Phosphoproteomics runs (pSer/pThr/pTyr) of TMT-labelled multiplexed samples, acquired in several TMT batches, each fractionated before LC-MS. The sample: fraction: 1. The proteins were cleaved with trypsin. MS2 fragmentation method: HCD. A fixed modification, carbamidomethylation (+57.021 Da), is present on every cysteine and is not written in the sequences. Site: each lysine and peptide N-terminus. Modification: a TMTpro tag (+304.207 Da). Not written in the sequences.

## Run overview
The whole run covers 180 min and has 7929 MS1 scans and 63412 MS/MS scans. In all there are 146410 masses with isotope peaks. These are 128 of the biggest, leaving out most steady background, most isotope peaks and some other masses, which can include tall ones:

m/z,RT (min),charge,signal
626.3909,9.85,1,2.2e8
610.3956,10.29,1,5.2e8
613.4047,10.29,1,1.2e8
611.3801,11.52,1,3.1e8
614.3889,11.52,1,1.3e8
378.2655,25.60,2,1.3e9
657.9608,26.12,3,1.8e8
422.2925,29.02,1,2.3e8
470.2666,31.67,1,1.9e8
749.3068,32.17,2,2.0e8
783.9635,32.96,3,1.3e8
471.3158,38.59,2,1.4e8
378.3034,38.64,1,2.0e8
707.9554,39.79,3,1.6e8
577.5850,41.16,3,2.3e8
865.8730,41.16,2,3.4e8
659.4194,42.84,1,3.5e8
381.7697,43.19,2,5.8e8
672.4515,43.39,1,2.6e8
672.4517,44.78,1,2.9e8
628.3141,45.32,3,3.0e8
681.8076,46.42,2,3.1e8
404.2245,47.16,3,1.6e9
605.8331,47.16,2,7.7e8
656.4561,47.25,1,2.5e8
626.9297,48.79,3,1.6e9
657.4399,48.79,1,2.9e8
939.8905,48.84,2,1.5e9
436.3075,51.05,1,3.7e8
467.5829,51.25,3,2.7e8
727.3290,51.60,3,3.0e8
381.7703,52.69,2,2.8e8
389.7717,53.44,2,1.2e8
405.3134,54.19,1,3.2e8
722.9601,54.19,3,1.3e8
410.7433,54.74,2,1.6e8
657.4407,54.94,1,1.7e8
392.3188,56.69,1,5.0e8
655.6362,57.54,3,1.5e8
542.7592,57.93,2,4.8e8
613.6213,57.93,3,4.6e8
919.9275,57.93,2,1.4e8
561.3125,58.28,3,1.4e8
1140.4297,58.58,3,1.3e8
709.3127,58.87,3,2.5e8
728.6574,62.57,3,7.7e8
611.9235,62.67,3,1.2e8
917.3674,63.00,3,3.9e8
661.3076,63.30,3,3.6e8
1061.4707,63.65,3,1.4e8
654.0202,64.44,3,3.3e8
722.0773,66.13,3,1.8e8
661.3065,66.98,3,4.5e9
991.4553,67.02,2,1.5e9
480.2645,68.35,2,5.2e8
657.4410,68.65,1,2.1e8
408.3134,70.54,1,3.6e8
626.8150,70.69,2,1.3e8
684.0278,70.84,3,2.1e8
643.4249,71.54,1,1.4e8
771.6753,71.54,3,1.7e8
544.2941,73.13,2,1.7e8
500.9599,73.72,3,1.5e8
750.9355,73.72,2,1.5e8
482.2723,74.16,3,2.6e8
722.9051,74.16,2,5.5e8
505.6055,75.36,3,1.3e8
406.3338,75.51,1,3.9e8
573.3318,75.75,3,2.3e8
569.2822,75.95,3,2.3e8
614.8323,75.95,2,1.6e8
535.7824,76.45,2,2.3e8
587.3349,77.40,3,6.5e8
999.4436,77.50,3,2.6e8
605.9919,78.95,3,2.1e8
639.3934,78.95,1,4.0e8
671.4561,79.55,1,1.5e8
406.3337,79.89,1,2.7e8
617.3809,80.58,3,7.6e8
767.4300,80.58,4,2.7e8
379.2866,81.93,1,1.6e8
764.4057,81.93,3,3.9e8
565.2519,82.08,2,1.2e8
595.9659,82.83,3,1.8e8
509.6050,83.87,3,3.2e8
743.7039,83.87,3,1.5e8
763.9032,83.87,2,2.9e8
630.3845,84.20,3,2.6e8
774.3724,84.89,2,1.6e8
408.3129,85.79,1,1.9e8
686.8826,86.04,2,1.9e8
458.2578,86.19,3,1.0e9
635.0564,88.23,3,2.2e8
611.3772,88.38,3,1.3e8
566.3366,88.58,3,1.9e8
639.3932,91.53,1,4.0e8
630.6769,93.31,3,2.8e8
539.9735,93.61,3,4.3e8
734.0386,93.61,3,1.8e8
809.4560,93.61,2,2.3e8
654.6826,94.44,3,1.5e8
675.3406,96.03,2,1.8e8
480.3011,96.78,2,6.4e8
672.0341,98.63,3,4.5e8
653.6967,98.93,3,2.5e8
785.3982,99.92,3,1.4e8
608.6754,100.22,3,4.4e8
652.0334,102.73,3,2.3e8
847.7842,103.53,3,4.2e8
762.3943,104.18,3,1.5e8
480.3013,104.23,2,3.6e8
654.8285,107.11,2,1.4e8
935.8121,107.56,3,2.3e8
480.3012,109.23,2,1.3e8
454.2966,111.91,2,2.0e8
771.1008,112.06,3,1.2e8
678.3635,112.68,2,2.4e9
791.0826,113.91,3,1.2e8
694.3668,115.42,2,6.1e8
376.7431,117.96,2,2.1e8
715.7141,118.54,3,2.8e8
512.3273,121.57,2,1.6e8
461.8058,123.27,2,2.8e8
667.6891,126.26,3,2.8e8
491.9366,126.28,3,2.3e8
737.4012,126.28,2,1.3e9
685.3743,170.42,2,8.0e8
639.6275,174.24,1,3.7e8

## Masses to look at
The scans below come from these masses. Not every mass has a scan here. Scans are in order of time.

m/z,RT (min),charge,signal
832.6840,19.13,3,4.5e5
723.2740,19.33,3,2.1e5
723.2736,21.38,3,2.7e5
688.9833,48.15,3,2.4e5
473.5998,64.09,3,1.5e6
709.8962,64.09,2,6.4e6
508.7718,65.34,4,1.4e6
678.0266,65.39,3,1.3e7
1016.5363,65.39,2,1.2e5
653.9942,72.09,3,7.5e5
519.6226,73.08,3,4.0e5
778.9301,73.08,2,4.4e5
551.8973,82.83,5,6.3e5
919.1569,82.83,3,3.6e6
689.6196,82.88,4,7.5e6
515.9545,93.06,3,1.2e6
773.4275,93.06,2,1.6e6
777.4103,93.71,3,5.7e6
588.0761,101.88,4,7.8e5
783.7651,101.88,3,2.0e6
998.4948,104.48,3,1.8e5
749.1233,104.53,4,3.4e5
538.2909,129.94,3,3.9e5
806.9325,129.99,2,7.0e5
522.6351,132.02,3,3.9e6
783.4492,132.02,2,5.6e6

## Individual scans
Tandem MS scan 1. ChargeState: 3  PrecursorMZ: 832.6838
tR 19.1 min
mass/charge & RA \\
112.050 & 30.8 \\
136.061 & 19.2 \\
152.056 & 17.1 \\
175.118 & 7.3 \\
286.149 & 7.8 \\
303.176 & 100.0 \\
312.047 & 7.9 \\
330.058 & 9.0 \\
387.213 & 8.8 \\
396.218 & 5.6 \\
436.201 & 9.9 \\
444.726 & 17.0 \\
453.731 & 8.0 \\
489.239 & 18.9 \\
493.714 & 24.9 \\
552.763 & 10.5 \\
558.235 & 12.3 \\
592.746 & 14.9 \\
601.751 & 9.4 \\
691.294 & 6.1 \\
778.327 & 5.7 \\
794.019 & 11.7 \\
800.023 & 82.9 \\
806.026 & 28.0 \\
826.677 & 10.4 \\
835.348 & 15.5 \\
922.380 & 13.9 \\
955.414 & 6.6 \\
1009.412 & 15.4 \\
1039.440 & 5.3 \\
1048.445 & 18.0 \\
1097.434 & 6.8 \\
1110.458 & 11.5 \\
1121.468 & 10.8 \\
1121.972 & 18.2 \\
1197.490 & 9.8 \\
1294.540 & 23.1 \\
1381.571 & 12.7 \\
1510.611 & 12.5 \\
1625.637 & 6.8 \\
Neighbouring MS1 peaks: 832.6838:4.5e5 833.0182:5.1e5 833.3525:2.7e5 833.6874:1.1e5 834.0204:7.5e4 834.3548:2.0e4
Peak identities: none
Top hit: no peptide assigned

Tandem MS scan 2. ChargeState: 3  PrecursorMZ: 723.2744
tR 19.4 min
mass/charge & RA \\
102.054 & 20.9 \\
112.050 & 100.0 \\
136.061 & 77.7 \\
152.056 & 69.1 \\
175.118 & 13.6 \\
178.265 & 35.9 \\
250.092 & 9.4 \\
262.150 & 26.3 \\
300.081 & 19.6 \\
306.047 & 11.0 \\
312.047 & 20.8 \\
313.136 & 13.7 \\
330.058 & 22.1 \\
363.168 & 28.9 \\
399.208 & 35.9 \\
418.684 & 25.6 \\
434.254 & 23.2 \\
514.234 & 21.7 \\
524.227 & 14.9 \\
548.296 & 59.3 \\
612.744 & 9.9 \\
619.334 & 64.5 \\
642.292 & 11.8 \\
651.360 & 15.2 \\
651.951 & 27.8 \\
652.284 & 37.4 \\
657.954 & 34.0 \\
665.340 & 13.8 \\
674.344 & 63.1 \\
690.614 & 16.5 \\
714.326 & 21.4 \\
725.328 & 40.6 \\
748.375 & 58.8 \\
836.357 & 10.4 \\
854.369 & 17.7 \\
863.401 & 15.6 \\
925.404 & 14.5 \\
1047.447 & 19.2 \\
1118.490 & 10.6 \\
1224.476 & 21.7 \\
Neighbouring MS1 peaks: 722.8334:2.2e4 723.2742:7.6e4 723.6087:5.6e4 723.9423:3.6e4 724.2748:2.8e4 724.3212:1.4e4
Peak identities: 175.12: y1 +R | 262.15: y2 +S | 399.21: y3 +H | 514.23: y4 +D | 642.29: y5 +Q | 434.25: b1 +E | 548.30: b2 +N | 619.33: b3 +A | 748.38: b4 +E | 863.40: b5 +D | 313.14: y5-NH3 2+ | 725.33: y6-H3PO4 | 363.17: y6-H3PO4 2+ | 854.37: y7-H3PO4 | 925.40: y8-H3PO4 | 1047.45: b7-H3PO4 | 1118.49: b8-H3PO4 | 690.61: prec-H3PO4 3+ | 102.05: immonium E
Top hit: ENAEDS(+79.97)DAET(+79.97)QDHSR
Probability: 0.99

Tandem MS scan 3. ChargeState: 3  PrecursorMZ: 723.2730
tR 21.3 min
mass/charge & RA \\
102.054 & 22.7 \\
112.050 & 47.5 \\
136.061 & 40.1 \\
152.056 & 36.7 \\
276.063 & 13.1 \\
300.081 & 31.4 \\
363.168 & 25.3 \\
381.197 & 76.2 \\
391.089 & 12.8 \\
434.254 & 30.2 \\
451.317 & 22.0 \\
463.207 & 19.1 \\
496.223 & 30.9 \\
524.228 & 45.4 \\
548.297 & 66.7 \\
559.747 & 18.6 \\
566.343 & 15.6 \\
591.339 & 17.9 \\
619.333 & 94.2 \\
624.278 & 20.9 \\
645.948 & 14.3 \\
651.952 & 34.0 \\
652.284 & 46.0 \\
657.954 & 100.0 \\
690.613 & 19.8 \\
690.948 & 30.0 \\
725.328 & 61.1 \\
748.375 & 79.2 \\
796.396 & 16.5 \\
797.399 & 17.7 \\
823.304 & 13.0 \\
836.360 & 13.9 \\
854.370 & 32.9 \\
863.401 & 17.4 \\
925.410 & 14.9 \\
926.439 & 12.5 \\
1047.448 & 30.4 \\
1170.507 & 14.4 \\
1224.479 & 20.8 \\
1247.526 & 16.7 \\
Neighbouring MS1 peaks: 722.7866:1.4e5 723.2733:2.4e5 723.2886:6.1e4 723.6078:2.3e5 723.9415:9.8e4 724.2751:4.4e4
Same precursor as scan 2, but 2 min later. A modification may sit on another residue here, which would move the fragments between the two sites. Shared peaks include that scan's b1, b2, b3, b4 and b5.
Peak identities: 823.30: y6 | 434.25: b1 +E | 548.30: b2 +N | 619.33: b3 +A | 748.38: b4 +E | 863.40: b5 +D | 381.20: y3-H3PO4 | 496.22: y4-H3PO4 | 624.28: y5-H3PO4 | 725.33: y6-H3PO4 | 363.17: y6-H3PO4 2+ | 854.37: y7-H3PO4 | 925.41: y8-H3PO4 | 463.21: y8-H3PO4 2+ | 1047.45: b7-H3PO4 | 1247.53: b9-H3PO4 | 591.34: a3 | 690.61: prec-H3PO4 3+ | 102.05: immonium E | 690.95: prec-H3PO4 3+ iso1
Top hit: ENAEDS(+79.97)DAETQDHS(+79.97)R
Probability: 0.99

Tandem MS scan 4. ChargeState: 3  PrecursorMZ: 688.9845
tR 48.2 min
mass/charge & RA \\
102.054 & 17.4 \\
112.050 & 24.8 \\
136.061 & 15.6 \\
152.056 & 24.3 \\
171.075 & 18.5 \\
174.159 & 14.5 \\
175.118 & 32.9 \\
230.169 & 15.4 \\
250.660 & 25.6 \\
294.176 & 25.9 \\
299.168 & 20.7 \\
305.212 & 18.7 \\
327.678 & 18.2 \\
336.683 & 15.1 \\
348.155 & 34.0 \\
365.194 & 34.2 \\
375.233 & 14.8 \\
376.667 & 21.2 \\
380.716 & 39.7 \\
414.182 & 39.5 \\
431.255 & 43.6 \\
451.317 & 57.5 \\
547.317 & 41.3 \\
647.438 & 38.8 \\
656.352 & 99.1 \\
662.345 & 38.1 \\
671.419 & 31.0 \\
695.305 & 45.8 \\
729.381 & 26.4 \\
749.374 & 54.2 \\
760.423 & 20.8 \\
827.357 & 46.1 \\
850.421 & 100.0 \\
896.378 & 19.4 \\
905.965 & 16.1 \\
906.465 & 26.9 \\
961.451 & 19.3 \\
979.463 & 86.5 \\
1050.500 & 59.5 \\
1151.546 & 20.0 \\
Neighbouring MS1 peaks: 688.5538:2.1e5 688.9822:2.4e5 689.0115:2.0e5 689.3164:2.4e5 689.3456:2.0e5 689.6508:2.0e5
Peak identities: 175.12: y1 +R | 375.23: y3 +SI | 547.32: y5 +TA | 662.35: y6 +D | 749.37: y7 +S | 850.42: y8 +T | 979.46: y9 +E | 1050.50: y10 +A | 1151.55: y11 +T | 827.36: b6 | 961.45: y9-H2O | 431.26: b2-H3PO4 | 695.31: b4-H2O | 729.38: b6-H3PO4 | 896.38: b7-H2O | 102.05: immonium E | 305.21: tag ion
Top hit: GS(+79.97)PSGGSTAETSDTASIR
Probability: 0.98

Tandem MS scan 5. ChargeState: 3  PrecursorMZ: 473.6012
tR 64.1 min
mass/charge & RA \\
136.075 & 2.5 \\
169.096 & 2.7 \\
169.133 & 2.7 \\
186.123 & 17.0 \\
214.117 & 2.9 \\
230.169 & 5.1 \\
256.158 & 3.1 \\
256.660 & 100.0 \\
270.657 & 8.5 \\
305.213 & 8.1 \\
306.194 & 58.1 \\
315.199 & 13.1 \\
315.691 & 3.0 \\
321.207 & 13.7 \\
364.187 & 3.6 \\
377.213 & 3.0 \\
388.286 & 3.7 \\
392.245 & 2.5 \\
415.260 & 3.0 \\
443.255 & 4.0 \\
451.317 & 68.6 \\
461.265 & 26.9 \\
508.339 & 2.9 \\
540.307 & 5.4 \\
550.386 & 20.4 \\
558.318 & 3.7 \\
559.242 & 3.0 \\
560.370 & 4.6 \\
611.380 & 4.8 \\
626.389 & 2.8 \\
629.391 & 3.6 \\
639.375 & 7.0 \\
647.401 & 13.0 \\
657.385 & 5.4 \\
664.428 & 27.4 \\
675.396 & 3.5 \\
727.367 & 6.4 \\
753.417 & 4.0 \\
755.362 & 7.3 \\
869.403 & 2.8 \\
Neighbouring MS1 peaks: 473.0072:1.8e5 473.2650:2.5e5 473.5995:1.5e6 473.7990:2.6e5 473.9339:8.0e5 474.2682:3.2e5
Peak identities: 451.32: y1 +K | 550.39: y2 +V | 664.43: y3 +N | 392.25: b1 +S | 559.24: b2 +S(+79.97) | 755.36: b4 +PV | 869.40: b5 +N | 647.40: y3-NH3 | 461.27: b2-H3PO4 | 558.32: b3-H3PO4 | 657.39: b4-H3PO4 | 727.37: a4 | 305.21: tag ion
Top hit: SS(+79.97)PVNVK
Probability: 0.98

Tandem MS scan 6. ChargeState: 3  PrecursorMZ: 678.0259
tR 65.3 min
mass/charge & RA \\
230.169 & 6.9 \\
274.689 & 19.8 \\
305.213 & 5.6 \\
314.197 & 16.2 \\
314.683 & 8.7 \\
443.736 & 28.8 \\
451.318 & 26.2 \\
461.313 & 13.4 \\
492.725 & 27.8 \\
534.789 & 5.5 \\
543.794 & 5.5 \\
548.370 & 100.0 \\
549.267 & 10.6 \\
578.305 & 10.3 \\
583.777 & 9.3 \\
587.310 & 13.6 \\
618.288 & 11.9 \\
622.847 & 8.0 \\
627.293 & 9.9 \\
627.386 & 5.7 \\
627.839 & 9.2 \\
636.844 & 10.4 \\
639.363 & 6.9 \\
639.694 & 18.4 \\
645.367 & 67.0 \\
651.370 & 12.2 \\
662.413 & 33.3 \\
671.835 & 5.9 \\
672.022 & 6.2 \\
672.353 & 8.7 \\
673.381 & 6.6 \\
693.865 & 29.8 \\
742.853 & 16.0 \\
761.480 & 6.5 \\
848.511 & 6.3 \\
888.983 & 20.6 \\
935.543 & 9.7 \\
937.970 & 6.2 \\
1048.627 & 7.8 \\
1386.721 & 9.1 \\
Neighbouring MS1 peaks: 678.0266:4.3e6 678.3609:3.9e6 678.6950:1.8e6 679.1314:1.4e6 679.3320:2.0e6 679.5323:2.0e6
Peak identities: 451.32: y1 +K | 548.37: y2 +P | 274.69: y2 2+ | 662.41: y3 +N | 761.48: y4 +V | 848.51: y5 +S | 935.54: y6 +S | 1048.63: y7 +I | 461.31: b1 +R | 492.73: b6 2+ | 549.27: b7 2+ +I | 742.85: b11 2+ | 627.39: b3-H3PO4 | 314.20: b3-H3PO4 2+ | 443.74: b6-H3PO4 2+ | 543.79: b8-H3PO4 2+ | 583.78: b8-H2O 2+ | 587.31: b9-H3PO4 2+ | 627.29: b9-H2O 2+ | 636.84: b10-H3PO4 2+ | 1386.72: b11-H3PO4 | 693.87: b11-H3PO4 2+ | 645.37: prec-H3PO4 3+ | 672.02: prec-H2O 3+ | 672.35: prec-NH3 3+ | 305.21: tag ion
Top hit: RPS(+79.97)GSDISSVNPK
Probability: 0.95

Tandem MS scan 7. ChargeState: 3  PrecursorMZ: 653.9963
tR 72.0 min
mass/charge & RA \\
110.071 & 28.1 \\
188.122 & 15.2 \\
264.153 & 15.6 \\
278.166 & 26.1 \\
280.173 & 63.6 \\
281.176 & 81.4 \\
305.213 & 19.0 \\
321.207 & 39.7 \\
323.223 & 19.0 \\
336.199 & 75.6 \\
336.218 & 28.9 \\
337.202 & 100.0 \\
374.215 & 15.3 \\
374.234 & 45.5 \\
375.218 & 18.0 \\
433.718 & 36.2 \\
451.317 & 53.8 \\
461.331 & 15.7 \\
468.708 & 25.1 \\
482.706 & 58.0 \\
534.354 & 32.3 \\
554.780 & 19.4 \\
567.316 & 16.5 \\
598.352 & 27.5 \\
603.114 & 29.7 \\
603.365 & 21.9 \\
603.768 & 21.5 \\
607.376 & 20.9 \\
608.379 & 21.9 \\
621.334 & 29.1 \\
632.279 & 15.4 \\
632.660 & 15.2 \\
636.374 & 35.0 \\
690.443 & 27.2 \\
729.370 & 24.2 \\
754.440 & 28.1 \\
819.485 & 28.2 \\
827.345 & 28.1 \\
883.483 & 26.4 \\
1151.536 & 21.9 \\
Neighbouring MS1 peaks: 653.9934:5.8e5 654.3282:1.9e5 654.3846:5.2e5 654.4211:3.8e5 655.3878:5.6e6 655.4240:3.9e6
Peak identities: 451.32: y1 +K | 598.35: y2 +M(+15.99) | 754.44: y4 +GV | 883.48: y5 +E | 567.32: y7 2+ +HL | 827.35: b4 | 482.71: b5 2+ +H | 603.77: b7 2+ +LE | 632.28: b8 2+ +G | 534.35: y2-CH4SO | 690.44: y4-CH4SO | 819.49: y5-CH4SO | 729.37: b4-H3PO4 | 433.72: b5-H3PO4 2+ | 554.78: b7-H3PO4 2+ | 621.33: prec-H3PO4 3+ | 632.66: prec-CH4SO 3+ | 110.07: immonium H | 305.21: tag ion
Top hit: S(+79.97)PEEHLEGVM(+15.99)K
Probability: 0.98

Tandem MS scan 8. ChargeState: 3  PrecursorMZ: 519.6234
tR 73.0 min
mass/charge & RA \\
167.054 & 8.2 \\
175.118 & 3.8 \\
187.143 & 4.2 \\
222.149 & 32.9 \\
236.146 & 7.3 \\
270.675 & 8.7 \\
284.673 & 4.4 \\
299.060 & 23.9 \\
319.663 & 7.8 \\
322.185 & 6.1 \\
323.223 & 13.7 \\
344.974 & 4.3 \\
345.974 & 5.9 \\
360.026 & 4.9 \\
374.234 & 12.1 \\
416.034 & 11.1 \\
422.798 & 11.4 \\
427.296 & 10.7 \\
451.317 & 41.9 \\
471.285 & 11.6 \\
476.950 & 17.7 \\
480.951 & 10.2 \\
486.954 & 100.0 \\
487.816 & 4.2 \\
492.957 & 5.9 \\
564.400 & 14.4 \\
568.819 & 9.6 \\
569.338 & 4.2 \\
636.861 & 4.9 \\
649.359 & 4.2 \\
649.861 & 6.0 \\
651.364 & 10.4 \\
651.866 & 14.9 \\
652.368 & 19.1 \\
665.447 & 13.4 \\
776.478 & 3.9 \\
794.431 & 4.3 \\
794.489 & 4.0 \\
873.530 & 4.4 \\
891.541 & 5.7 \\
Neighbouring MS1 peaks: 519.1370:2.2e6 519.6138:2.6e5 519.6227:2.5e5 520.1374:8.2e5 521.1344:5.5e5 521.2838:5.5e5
Peak identities: 451.32: y1 +K | 564.40: y2 +I | 665.45: y3 +T | 794.49: y4 +E | 891.54: y5 +P | 776.48: y4-H2O | 873.53: y5-H2O | 471.29: b2-H3PO4 | 794.43: b5-H3PO4
Top hit: S(+79.97)PPPETIK
Probability: 0.95

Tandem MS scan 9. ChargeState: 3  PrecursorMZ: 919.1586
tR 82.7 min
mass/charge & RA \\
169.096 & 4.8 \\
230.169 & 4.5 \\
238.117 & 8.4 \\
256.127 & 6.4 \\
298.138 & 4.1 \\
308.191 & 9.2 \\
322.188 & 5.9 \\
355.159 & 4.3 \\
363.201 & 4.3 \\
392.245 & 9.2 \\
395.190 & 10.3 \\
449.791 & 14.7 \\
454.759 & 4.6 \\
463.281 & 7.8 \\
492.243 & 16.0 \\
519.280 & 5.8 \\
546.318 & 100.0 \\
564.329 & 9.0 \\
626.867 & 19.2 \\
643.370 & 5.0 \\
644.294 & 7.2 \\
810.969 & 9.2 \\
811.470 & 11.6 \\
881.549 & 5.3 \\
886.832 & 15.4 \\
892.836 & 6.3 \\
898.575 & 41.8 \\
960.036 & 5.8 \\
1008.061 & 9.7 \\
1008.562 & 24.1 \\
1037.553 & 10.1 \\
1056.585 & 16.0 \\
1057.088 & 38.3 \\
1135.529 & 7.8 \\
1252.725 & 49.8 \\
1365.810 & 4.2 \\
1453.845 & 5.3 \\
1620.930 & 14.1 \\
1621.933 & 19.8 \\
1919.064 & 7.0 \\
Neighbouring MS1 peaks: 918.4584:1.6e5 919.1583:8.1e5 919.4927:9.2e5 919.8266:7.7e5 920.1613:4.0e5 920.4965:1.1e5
Peak identities: 898.58: y5 | 449.79: y5 2+ | 1252.73: y8 +PQE | 626.87: y8 2+ | 1365.81: y9 +L | 1620.93: y12 +PAS | 810.97: y12 2+ | 1008.06: y16 2+ | 1056.59: y17 2+ +P | 392.25: b1 +S | 463.28: b2 +A | 644.29: b3 +T(+79.97) | 1135.53: b8 | 881.55: y5-NH3 | 546.32: b3-H3PO4 | 643.37: b4-H3PO4 | 1037.55: b8-H3PO4 | 169.10: PA internal | 238.12: PAS-H2O internal | 256.13: PAS internal | 298.14: PAE internal | 355.16: PQE internal | 363.20: PPPA internal | 395.19: PPAE internal | 492.24: PPPAE internal | 811.47: y12 2+ iso1 | 1057.09: y17 2+ iso1 | 1621.93: y12 iso1
Top hit: SAT(+79.97)PPPAEPASLPQEPPKPR
Probability: 0.90

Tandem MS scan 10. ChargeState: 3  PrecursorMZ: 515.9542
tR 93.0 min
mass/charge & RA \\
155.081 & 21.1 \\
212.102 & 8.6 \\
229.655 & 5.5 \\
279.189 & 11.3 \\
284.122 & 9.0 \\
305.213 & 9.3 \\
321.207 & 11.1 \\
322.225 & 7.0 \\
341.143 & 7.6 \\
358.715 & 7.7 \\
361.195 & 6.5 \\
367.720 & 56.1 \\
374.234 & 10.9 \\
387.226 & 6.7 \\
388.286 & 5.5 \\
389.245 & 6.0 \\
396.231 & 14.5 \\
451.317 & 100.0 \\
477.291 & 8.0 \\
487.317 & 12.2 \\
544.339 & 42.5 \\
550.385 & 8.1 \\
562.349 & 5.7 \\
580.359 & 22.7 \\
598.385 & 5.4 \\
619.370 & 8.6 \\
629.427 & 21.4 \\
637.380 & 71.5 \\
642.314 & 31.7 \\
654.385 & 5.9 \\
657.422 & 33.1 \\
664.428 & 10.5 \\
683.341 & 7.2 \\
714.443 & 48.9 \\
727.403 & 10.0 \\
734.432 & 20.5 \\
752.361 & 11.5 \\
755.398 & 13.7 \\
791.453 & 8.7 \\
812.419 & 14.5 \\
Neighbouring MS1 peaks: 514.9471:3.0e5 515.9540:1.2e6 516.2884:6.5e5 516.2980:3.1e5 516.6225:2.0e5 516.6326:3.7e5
Peak identities: 451.32: y1 +K | 580.36: y2 +E | 637.38: y3 +G | 734.43: y4 +P | 367.72: y4 2+ | 791.45: y5 +G | 396.23: y5 2+ | 642.31: b3 +S(+79.97)LG | 755.40: b4 +L | 812.42: b5 +G | 562.35: y2-H2O | 619.37: y3-H2O | 358.72: y4-H2O 2+ | 387.23: y5-H2O 2+ | 487.32: b2-H3PO4 | 544.34: b3-H3PO4 | 657.42: b4-H3PO4 | 714.44: b5-H3PO4 | 727.40: a4 | 155.08: GP internal | 212.10: GPG internal | 284.12: PGE internal | 341.14: GPGE internal | 305.21: tag ion
Top hit: S(+79.97)LGLGPGEK
Probability: 0.98

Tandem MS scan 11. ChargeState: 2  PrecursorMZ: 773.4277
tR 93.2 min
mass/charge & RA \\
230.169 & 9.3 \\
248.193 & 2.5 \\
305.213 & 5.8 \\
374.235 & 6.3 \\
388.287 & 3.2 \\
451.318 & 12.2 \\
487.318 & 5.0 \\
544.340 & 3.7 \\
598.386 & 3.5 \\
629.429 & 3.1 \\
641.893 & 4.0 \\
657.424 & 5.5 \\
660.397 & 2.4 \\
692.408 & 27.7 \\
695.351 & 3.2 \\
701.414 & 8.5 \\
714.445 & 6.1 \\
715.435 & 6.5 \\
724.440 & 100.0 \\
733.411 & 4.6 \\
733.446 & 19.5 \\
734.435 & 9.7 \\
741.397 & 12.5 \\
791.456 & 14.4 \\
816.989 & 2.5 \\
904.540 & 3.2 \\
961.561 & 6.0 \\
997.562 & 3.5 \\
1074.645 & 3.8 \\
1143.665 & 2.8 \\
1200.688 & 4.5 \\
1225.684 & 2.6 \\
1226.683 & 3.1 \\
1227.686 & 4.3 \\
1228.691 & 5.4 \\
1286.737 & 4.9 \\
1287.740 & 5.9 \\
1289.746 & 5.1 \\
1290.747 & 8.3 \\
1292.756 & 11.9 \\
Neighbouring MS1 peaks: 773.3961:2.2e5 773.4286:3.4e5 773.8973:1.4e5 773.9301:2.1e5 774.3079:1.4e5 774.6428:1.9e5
The same neutral mass as scan 10, at another charge and at about the same time. Recurring here: scan 10's y1, y4 and y5.
Peak identities: 451.32: y1 +K | 734.44: y4 +PGE | 791.46: y5 +G | 904.54: y6 +L | 961.56: y7 +G | 1074.65: y8 +L | 487.32: b2-H3PO4 | 544.34: b3-H3PO4 | 657.42: b4-H3PO4 | 714.45: b5-H3PO4 | 997.56: b8-H3PO4 | 724.44: prec-H3PO4 2+ | 305.21: tag ion
Top hit: S(+79.97)LGLGPGEK
Probability: 0.99

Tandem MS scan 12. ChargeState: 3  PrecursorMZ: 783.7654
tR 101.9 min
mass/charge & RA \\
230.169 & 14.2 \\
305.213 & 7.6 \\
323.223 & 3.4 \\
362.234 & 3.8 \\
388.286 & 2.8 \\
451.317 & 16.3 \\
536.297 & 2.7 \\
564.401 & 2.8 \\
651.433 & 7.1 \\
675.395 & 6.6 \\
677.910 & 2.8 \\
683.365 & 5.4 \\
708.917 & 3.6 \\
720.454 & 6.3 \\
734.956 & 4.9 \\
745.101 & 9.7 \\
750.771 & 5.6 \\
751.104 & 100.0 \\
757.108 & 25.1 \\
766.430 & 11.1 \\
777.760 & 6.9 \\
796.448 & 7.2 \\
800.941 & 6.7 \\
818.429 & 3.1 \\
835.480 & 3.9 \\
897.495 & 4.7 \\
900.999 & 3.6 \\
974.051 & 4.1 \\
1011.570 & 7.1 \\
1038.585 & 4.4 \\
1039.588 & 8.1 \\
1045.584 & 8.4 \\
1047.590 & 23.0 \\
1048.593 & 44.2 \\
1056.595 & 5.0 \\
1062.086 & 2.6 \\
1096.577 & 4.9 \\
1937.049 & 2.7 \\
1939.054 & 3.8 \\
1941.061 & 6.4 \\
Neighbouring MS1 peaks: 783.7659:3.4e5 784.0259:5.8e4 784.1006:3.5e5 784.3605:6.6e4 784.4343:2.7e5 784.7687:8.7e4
Peak identities: 451.32: y1 +K | 564.40: y2 +L | 651.43: y3 +S | 818.43: y4 +S(+79.97) | 362.23: b1 +G | 536.30: b3 +SS | 683.37: b4 +F | 796.45: b5 +L | 897.50: b6 +T | 708.92: b8 2+ +SK | 766.43: b9 2+ +D | 720.45: y4-H3PO4 | 835.48: y5-H3PO4 | 677.91: y7-H3PO4 2+ | 800.94: b10-H3PO4 2+ | 901.00: b12-H3PO4 2+ | 751.10: prec-H3PO4 3+ | 777.76: prec-H2O 3+ | 305.21: tag ion
Top hit: GSSFLTSKDS(+79.97)SLK
Probability: 0.99

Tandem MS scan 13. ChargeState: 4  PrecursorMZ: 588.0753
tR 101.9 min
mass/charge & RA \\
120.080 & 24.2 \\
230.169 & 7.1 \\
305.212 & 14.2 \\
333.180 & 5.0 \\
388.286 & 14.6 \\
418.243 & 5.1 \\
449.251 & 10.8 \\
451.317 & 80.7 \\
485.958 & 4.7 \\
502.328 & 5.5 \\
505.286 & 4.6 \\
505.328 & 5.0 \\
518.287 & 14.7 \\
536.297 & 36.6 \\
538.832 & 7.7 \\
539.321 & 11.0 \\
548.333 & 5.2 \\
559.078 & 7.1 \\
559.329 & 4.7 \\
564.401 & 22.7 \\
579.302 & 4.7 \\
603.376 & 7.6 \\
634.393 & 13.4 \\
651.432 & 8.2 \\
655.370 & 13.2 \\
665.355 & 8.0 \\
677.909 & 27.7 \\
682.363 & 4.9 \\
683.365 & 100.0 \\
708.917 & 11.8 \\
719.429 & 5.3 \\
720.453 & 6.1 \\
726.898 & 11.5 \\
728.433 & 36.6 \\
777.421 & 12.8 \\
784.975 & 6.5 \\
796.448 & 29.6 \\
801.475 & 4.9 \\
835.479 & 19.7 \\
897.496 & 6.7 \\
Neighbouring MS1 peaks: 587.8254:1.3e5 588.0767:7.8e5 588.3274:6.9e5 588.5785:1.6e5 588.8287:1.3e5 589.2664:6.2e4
The same neutral mass as scan 12, in a different charge state and at about the same time. Shared peaks include that scan's b3, b4, b5, b6, b8 2+, y1, y2 and y3.
Peak identities: 451.32: y1 +K | 564.40: y2 +L | 651.43: y3 +S | 726.90: y7 2+ | 777.42: y8 2+ +T | 536.30: b3 +GSS | 683.37: b4 +F | 796.45: b5 +L | 897.50: b6 +T | 708.92: b8 2+ +SK | 720.45: y4-H3PO4 | 835.48: y5-H3PO4 | 418.24: y5-H3PO4 2+ | 634.39: y6-H3PO4 2+ | 677.91: y7-H3PO4 2+ | 728.43: y8-H3PO4 2+ | 784.98: y9-H3PO4 2+ | 518.29: b3-H2O | 665.36: b4-H2O | 655.37: a4 | 548.33: KD internal | 120.08: immonium F | 305.21: tag ion
Top hit: GSSFLTSKDS(+79.97)SLK
Probability: 0.95

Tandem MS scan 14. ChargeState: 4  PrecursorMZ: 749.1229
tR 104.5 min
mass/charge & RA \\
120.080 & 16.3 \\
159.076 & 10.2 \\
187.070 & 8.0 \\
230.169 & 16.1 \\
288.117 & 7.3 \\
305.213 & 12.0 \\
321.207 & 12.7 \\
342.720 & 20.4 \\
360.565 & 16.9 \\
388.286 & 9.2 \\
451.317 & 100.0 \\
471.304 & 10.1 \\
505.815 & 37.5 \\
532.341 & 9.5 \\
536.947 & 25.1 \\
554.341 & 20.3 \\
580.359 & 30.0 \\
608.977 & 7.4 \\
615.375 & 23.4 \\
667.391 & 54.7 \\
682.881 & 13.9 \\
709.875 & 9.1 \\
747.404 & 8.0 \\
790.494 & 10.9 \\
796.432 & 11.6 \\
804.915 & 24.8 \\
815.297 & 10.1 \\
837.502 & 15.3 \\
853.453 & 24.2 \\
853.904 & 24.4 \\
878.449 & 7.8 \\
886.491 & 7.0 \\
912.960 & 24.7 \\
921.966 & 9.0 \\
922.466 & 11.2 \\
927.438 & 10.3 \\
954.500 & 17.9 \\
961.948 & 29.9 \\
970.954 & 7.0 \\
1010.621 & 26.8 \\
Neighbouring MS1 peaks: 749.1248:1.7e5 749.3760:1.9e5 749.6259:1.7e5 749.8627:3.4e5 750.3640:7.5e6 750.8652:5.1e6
Peak identities: 451.32: y1 +K | 580.36: y2 +E | 667.39: y3 +S | 796.43: y4 +E | 853.45: y5 +G | 954.50: y6 +T | 471.30: b3 2+ +GFK | 853.90: b9 2+ | 927.44: b10 2+ +F | 970.95: b11 2+ +S | 1010.62: b4-H3PO4 | 505.82: b4-H3PO4 2+ | 554.34: b5-H3PO4 2+ | 682.88: b7-H3PO4 2+ | 747.40: b8-H3PO4 2+ | 804.92: b9-H3PO4 2+ | 878.45: b10-H3PO4 2+ | 921.97: b11-H3PO4 2+ | 961.95: b11-H2O 2+ | 159.08: TG internal | 187.07: GE internal | 288.12: TGE internal | 120.08: immonium F | 305.21: tag ion | 922.47: b11-H3PO4 2+ iso1
Top hit: GFKS(+79.97)PPCEDFSVTGESEK
Probability: 0.98

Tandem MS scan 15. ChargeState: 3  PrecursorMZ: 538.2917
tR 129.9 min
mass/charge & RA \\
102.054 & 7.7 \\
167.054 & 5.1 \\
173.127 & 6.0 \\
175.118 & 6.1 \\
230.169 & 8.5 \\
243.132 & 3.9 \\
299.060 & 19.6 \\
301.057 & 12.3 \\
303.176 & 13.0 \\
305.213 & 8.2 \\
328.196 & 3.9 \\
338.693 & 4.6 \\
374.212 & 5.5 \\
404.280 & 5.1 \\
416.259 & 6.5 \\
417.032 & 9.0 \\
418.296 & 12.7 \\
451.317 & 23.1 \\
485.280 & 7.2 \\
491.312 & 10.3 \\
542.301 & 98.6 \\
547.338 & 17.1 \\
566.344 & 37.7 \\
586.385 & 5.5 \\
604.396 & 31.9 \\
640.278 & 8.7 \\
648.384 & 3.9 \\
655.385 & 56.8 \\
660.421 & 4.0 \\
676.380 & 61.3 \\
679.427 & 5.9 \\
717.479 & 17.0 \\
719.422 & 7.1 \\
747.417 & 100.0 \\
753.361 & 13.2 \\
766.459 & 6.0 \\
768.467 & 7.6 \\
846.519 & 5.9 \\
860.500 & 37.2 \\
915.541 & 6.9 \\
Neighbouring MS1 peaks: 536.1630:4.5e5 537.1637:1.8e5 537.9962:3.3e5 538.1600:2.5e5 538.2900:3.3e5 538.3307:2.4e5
Peak identities: 175.12: y1 +R | 303.18: y3 +GA | 416.26: y4 +I | 640.28: y6 +GS(+79.97) | 753.36: y7 +L | 418.30: b1 +L | 547.34: b2 +E | 676.38: b3 +E | 747.42: b4 +A | 860.50: b5 +I | 485.28: y5-H3PO4 | 542.30: y6-H3PO4 | 655.39: y7-H3PO4 | 328.20: y7-H3PO4 2+ | 768.47: y8-H3PO4 | 648.38: a3 | 719.42: a4 | 102.05: immonium E | 305.21: tag ion
Top hit: LEEAILGS(+79.97)IGAR
Probability: 0.99

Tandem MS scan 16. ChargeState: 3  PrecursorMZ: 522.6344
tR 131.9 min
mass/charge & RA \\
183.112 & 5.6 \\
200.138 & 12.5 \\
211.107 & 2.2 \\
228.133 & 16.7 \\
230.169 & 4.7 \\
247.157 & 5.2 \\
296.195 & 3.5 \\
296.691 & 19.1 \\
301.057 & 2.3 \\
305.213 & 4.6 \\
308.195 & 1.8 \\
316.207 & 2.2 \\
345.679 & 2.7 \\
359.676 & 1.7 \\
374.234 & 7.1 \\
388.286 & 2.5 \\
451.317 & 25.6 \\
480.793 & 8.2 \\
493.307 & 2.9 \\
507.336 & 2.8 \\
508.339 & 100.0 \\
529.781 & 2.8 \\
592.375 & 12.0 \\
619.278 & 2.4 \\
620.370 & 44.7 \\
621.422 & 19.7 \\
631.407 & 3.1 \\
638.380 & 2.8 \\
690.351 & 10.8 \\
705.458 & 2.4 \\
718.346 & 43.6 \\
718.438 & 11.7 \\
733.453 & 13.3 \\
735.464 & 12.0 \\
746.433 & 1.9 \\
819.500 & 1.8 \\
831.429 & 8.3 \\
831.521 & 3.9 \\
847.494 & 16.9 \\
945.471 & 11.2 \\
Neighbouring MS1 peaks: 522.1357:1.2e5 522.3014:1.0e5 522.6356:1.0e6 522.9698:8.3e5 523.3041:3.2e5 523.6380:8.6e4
Peak identities: 451.32: y1 +K | 508.34: y2 +G | 621.42: y3 +L | 735.46: y4 +N | 619.28: b2 +S(+79.97)F | 718.35: b3 +V | 831.43: b4 +L | 945.47: b5 +N | 718.44: y4-NH3 | 831.52: y5-NH3 | 620.37: b3-H3PO4 | 733.45: b4-H3PO4 | 847.49: b5-H3PO4 | 690.35: a3 | 200.14: LN-CO internal | 228.13: LN internal | 305.21: tag ion
Top hit: S(+79.97)FVLNLGK
Probability: 0.99

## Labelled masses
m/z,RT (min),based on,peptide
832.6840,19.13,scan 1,unassigned
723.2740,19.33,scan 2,ENAEDS(+79.97)DAET(+79.97)QDHSR
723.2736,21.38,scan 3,ENAEDS(+79.97)DAETQDHS(+79.97)R
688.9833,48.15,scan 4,GS(+79.97)PSGGSTAETSDTASIR
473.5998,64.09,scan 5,SS(+79.97)PVNVK
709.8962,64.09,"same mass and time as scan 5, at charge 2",SS(+79.97)PVNVK
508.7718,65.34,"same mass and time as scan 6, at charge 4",RPS(+79.97)GSDISSVNPK
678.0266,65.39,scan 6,RPS(+79.97)GSDISSVNPK
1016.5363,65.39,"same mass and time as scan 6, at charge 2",RPS(+79.97)GSDISSVNPK
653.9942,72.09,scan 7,S(+79.97)PEEHLEGVM(+15.99)K
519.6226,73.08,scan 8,S(+79.97)PPPETIK
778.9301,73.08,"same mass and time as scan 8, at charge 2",S(+79.97)PPPETIK
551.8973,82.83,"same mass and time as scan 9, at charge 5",SAT(+79.97)PPPAEPASLPQEPPKPR
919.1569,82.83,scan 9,SAT(+79.97)PPPAEPASLPQEPPKPR
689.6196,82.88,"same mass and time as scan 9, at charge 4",SAT(+79.97)PPPAEPASLPQEPPKPR
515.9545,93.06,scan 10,S(+79.97)LGLGPGEK
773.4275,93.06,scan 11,S(+79.97)LGLGPGEK
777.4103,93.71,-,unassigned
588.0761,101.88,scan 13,GSSFLTSKDS(+79.97)SLK
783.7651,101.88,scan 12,GSSFLTSKDS(+79.97)SLK
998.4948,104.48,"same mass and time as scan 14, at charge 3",GFKS(+79.97)PPCEDFSVTGESEK
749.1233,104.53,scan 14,GFKS(+79.97)PPCEDFSVTGESEK
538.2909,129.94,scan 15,LEEAILGS(+79.97)IGAR
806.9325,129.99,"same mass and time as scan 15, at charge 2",LEEAILGS(+79.97)IGAR
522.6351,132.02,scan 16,S(+79.97)FVLNLGK
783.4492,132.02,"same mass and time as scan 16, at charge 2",S(+79.97)FVLNLGK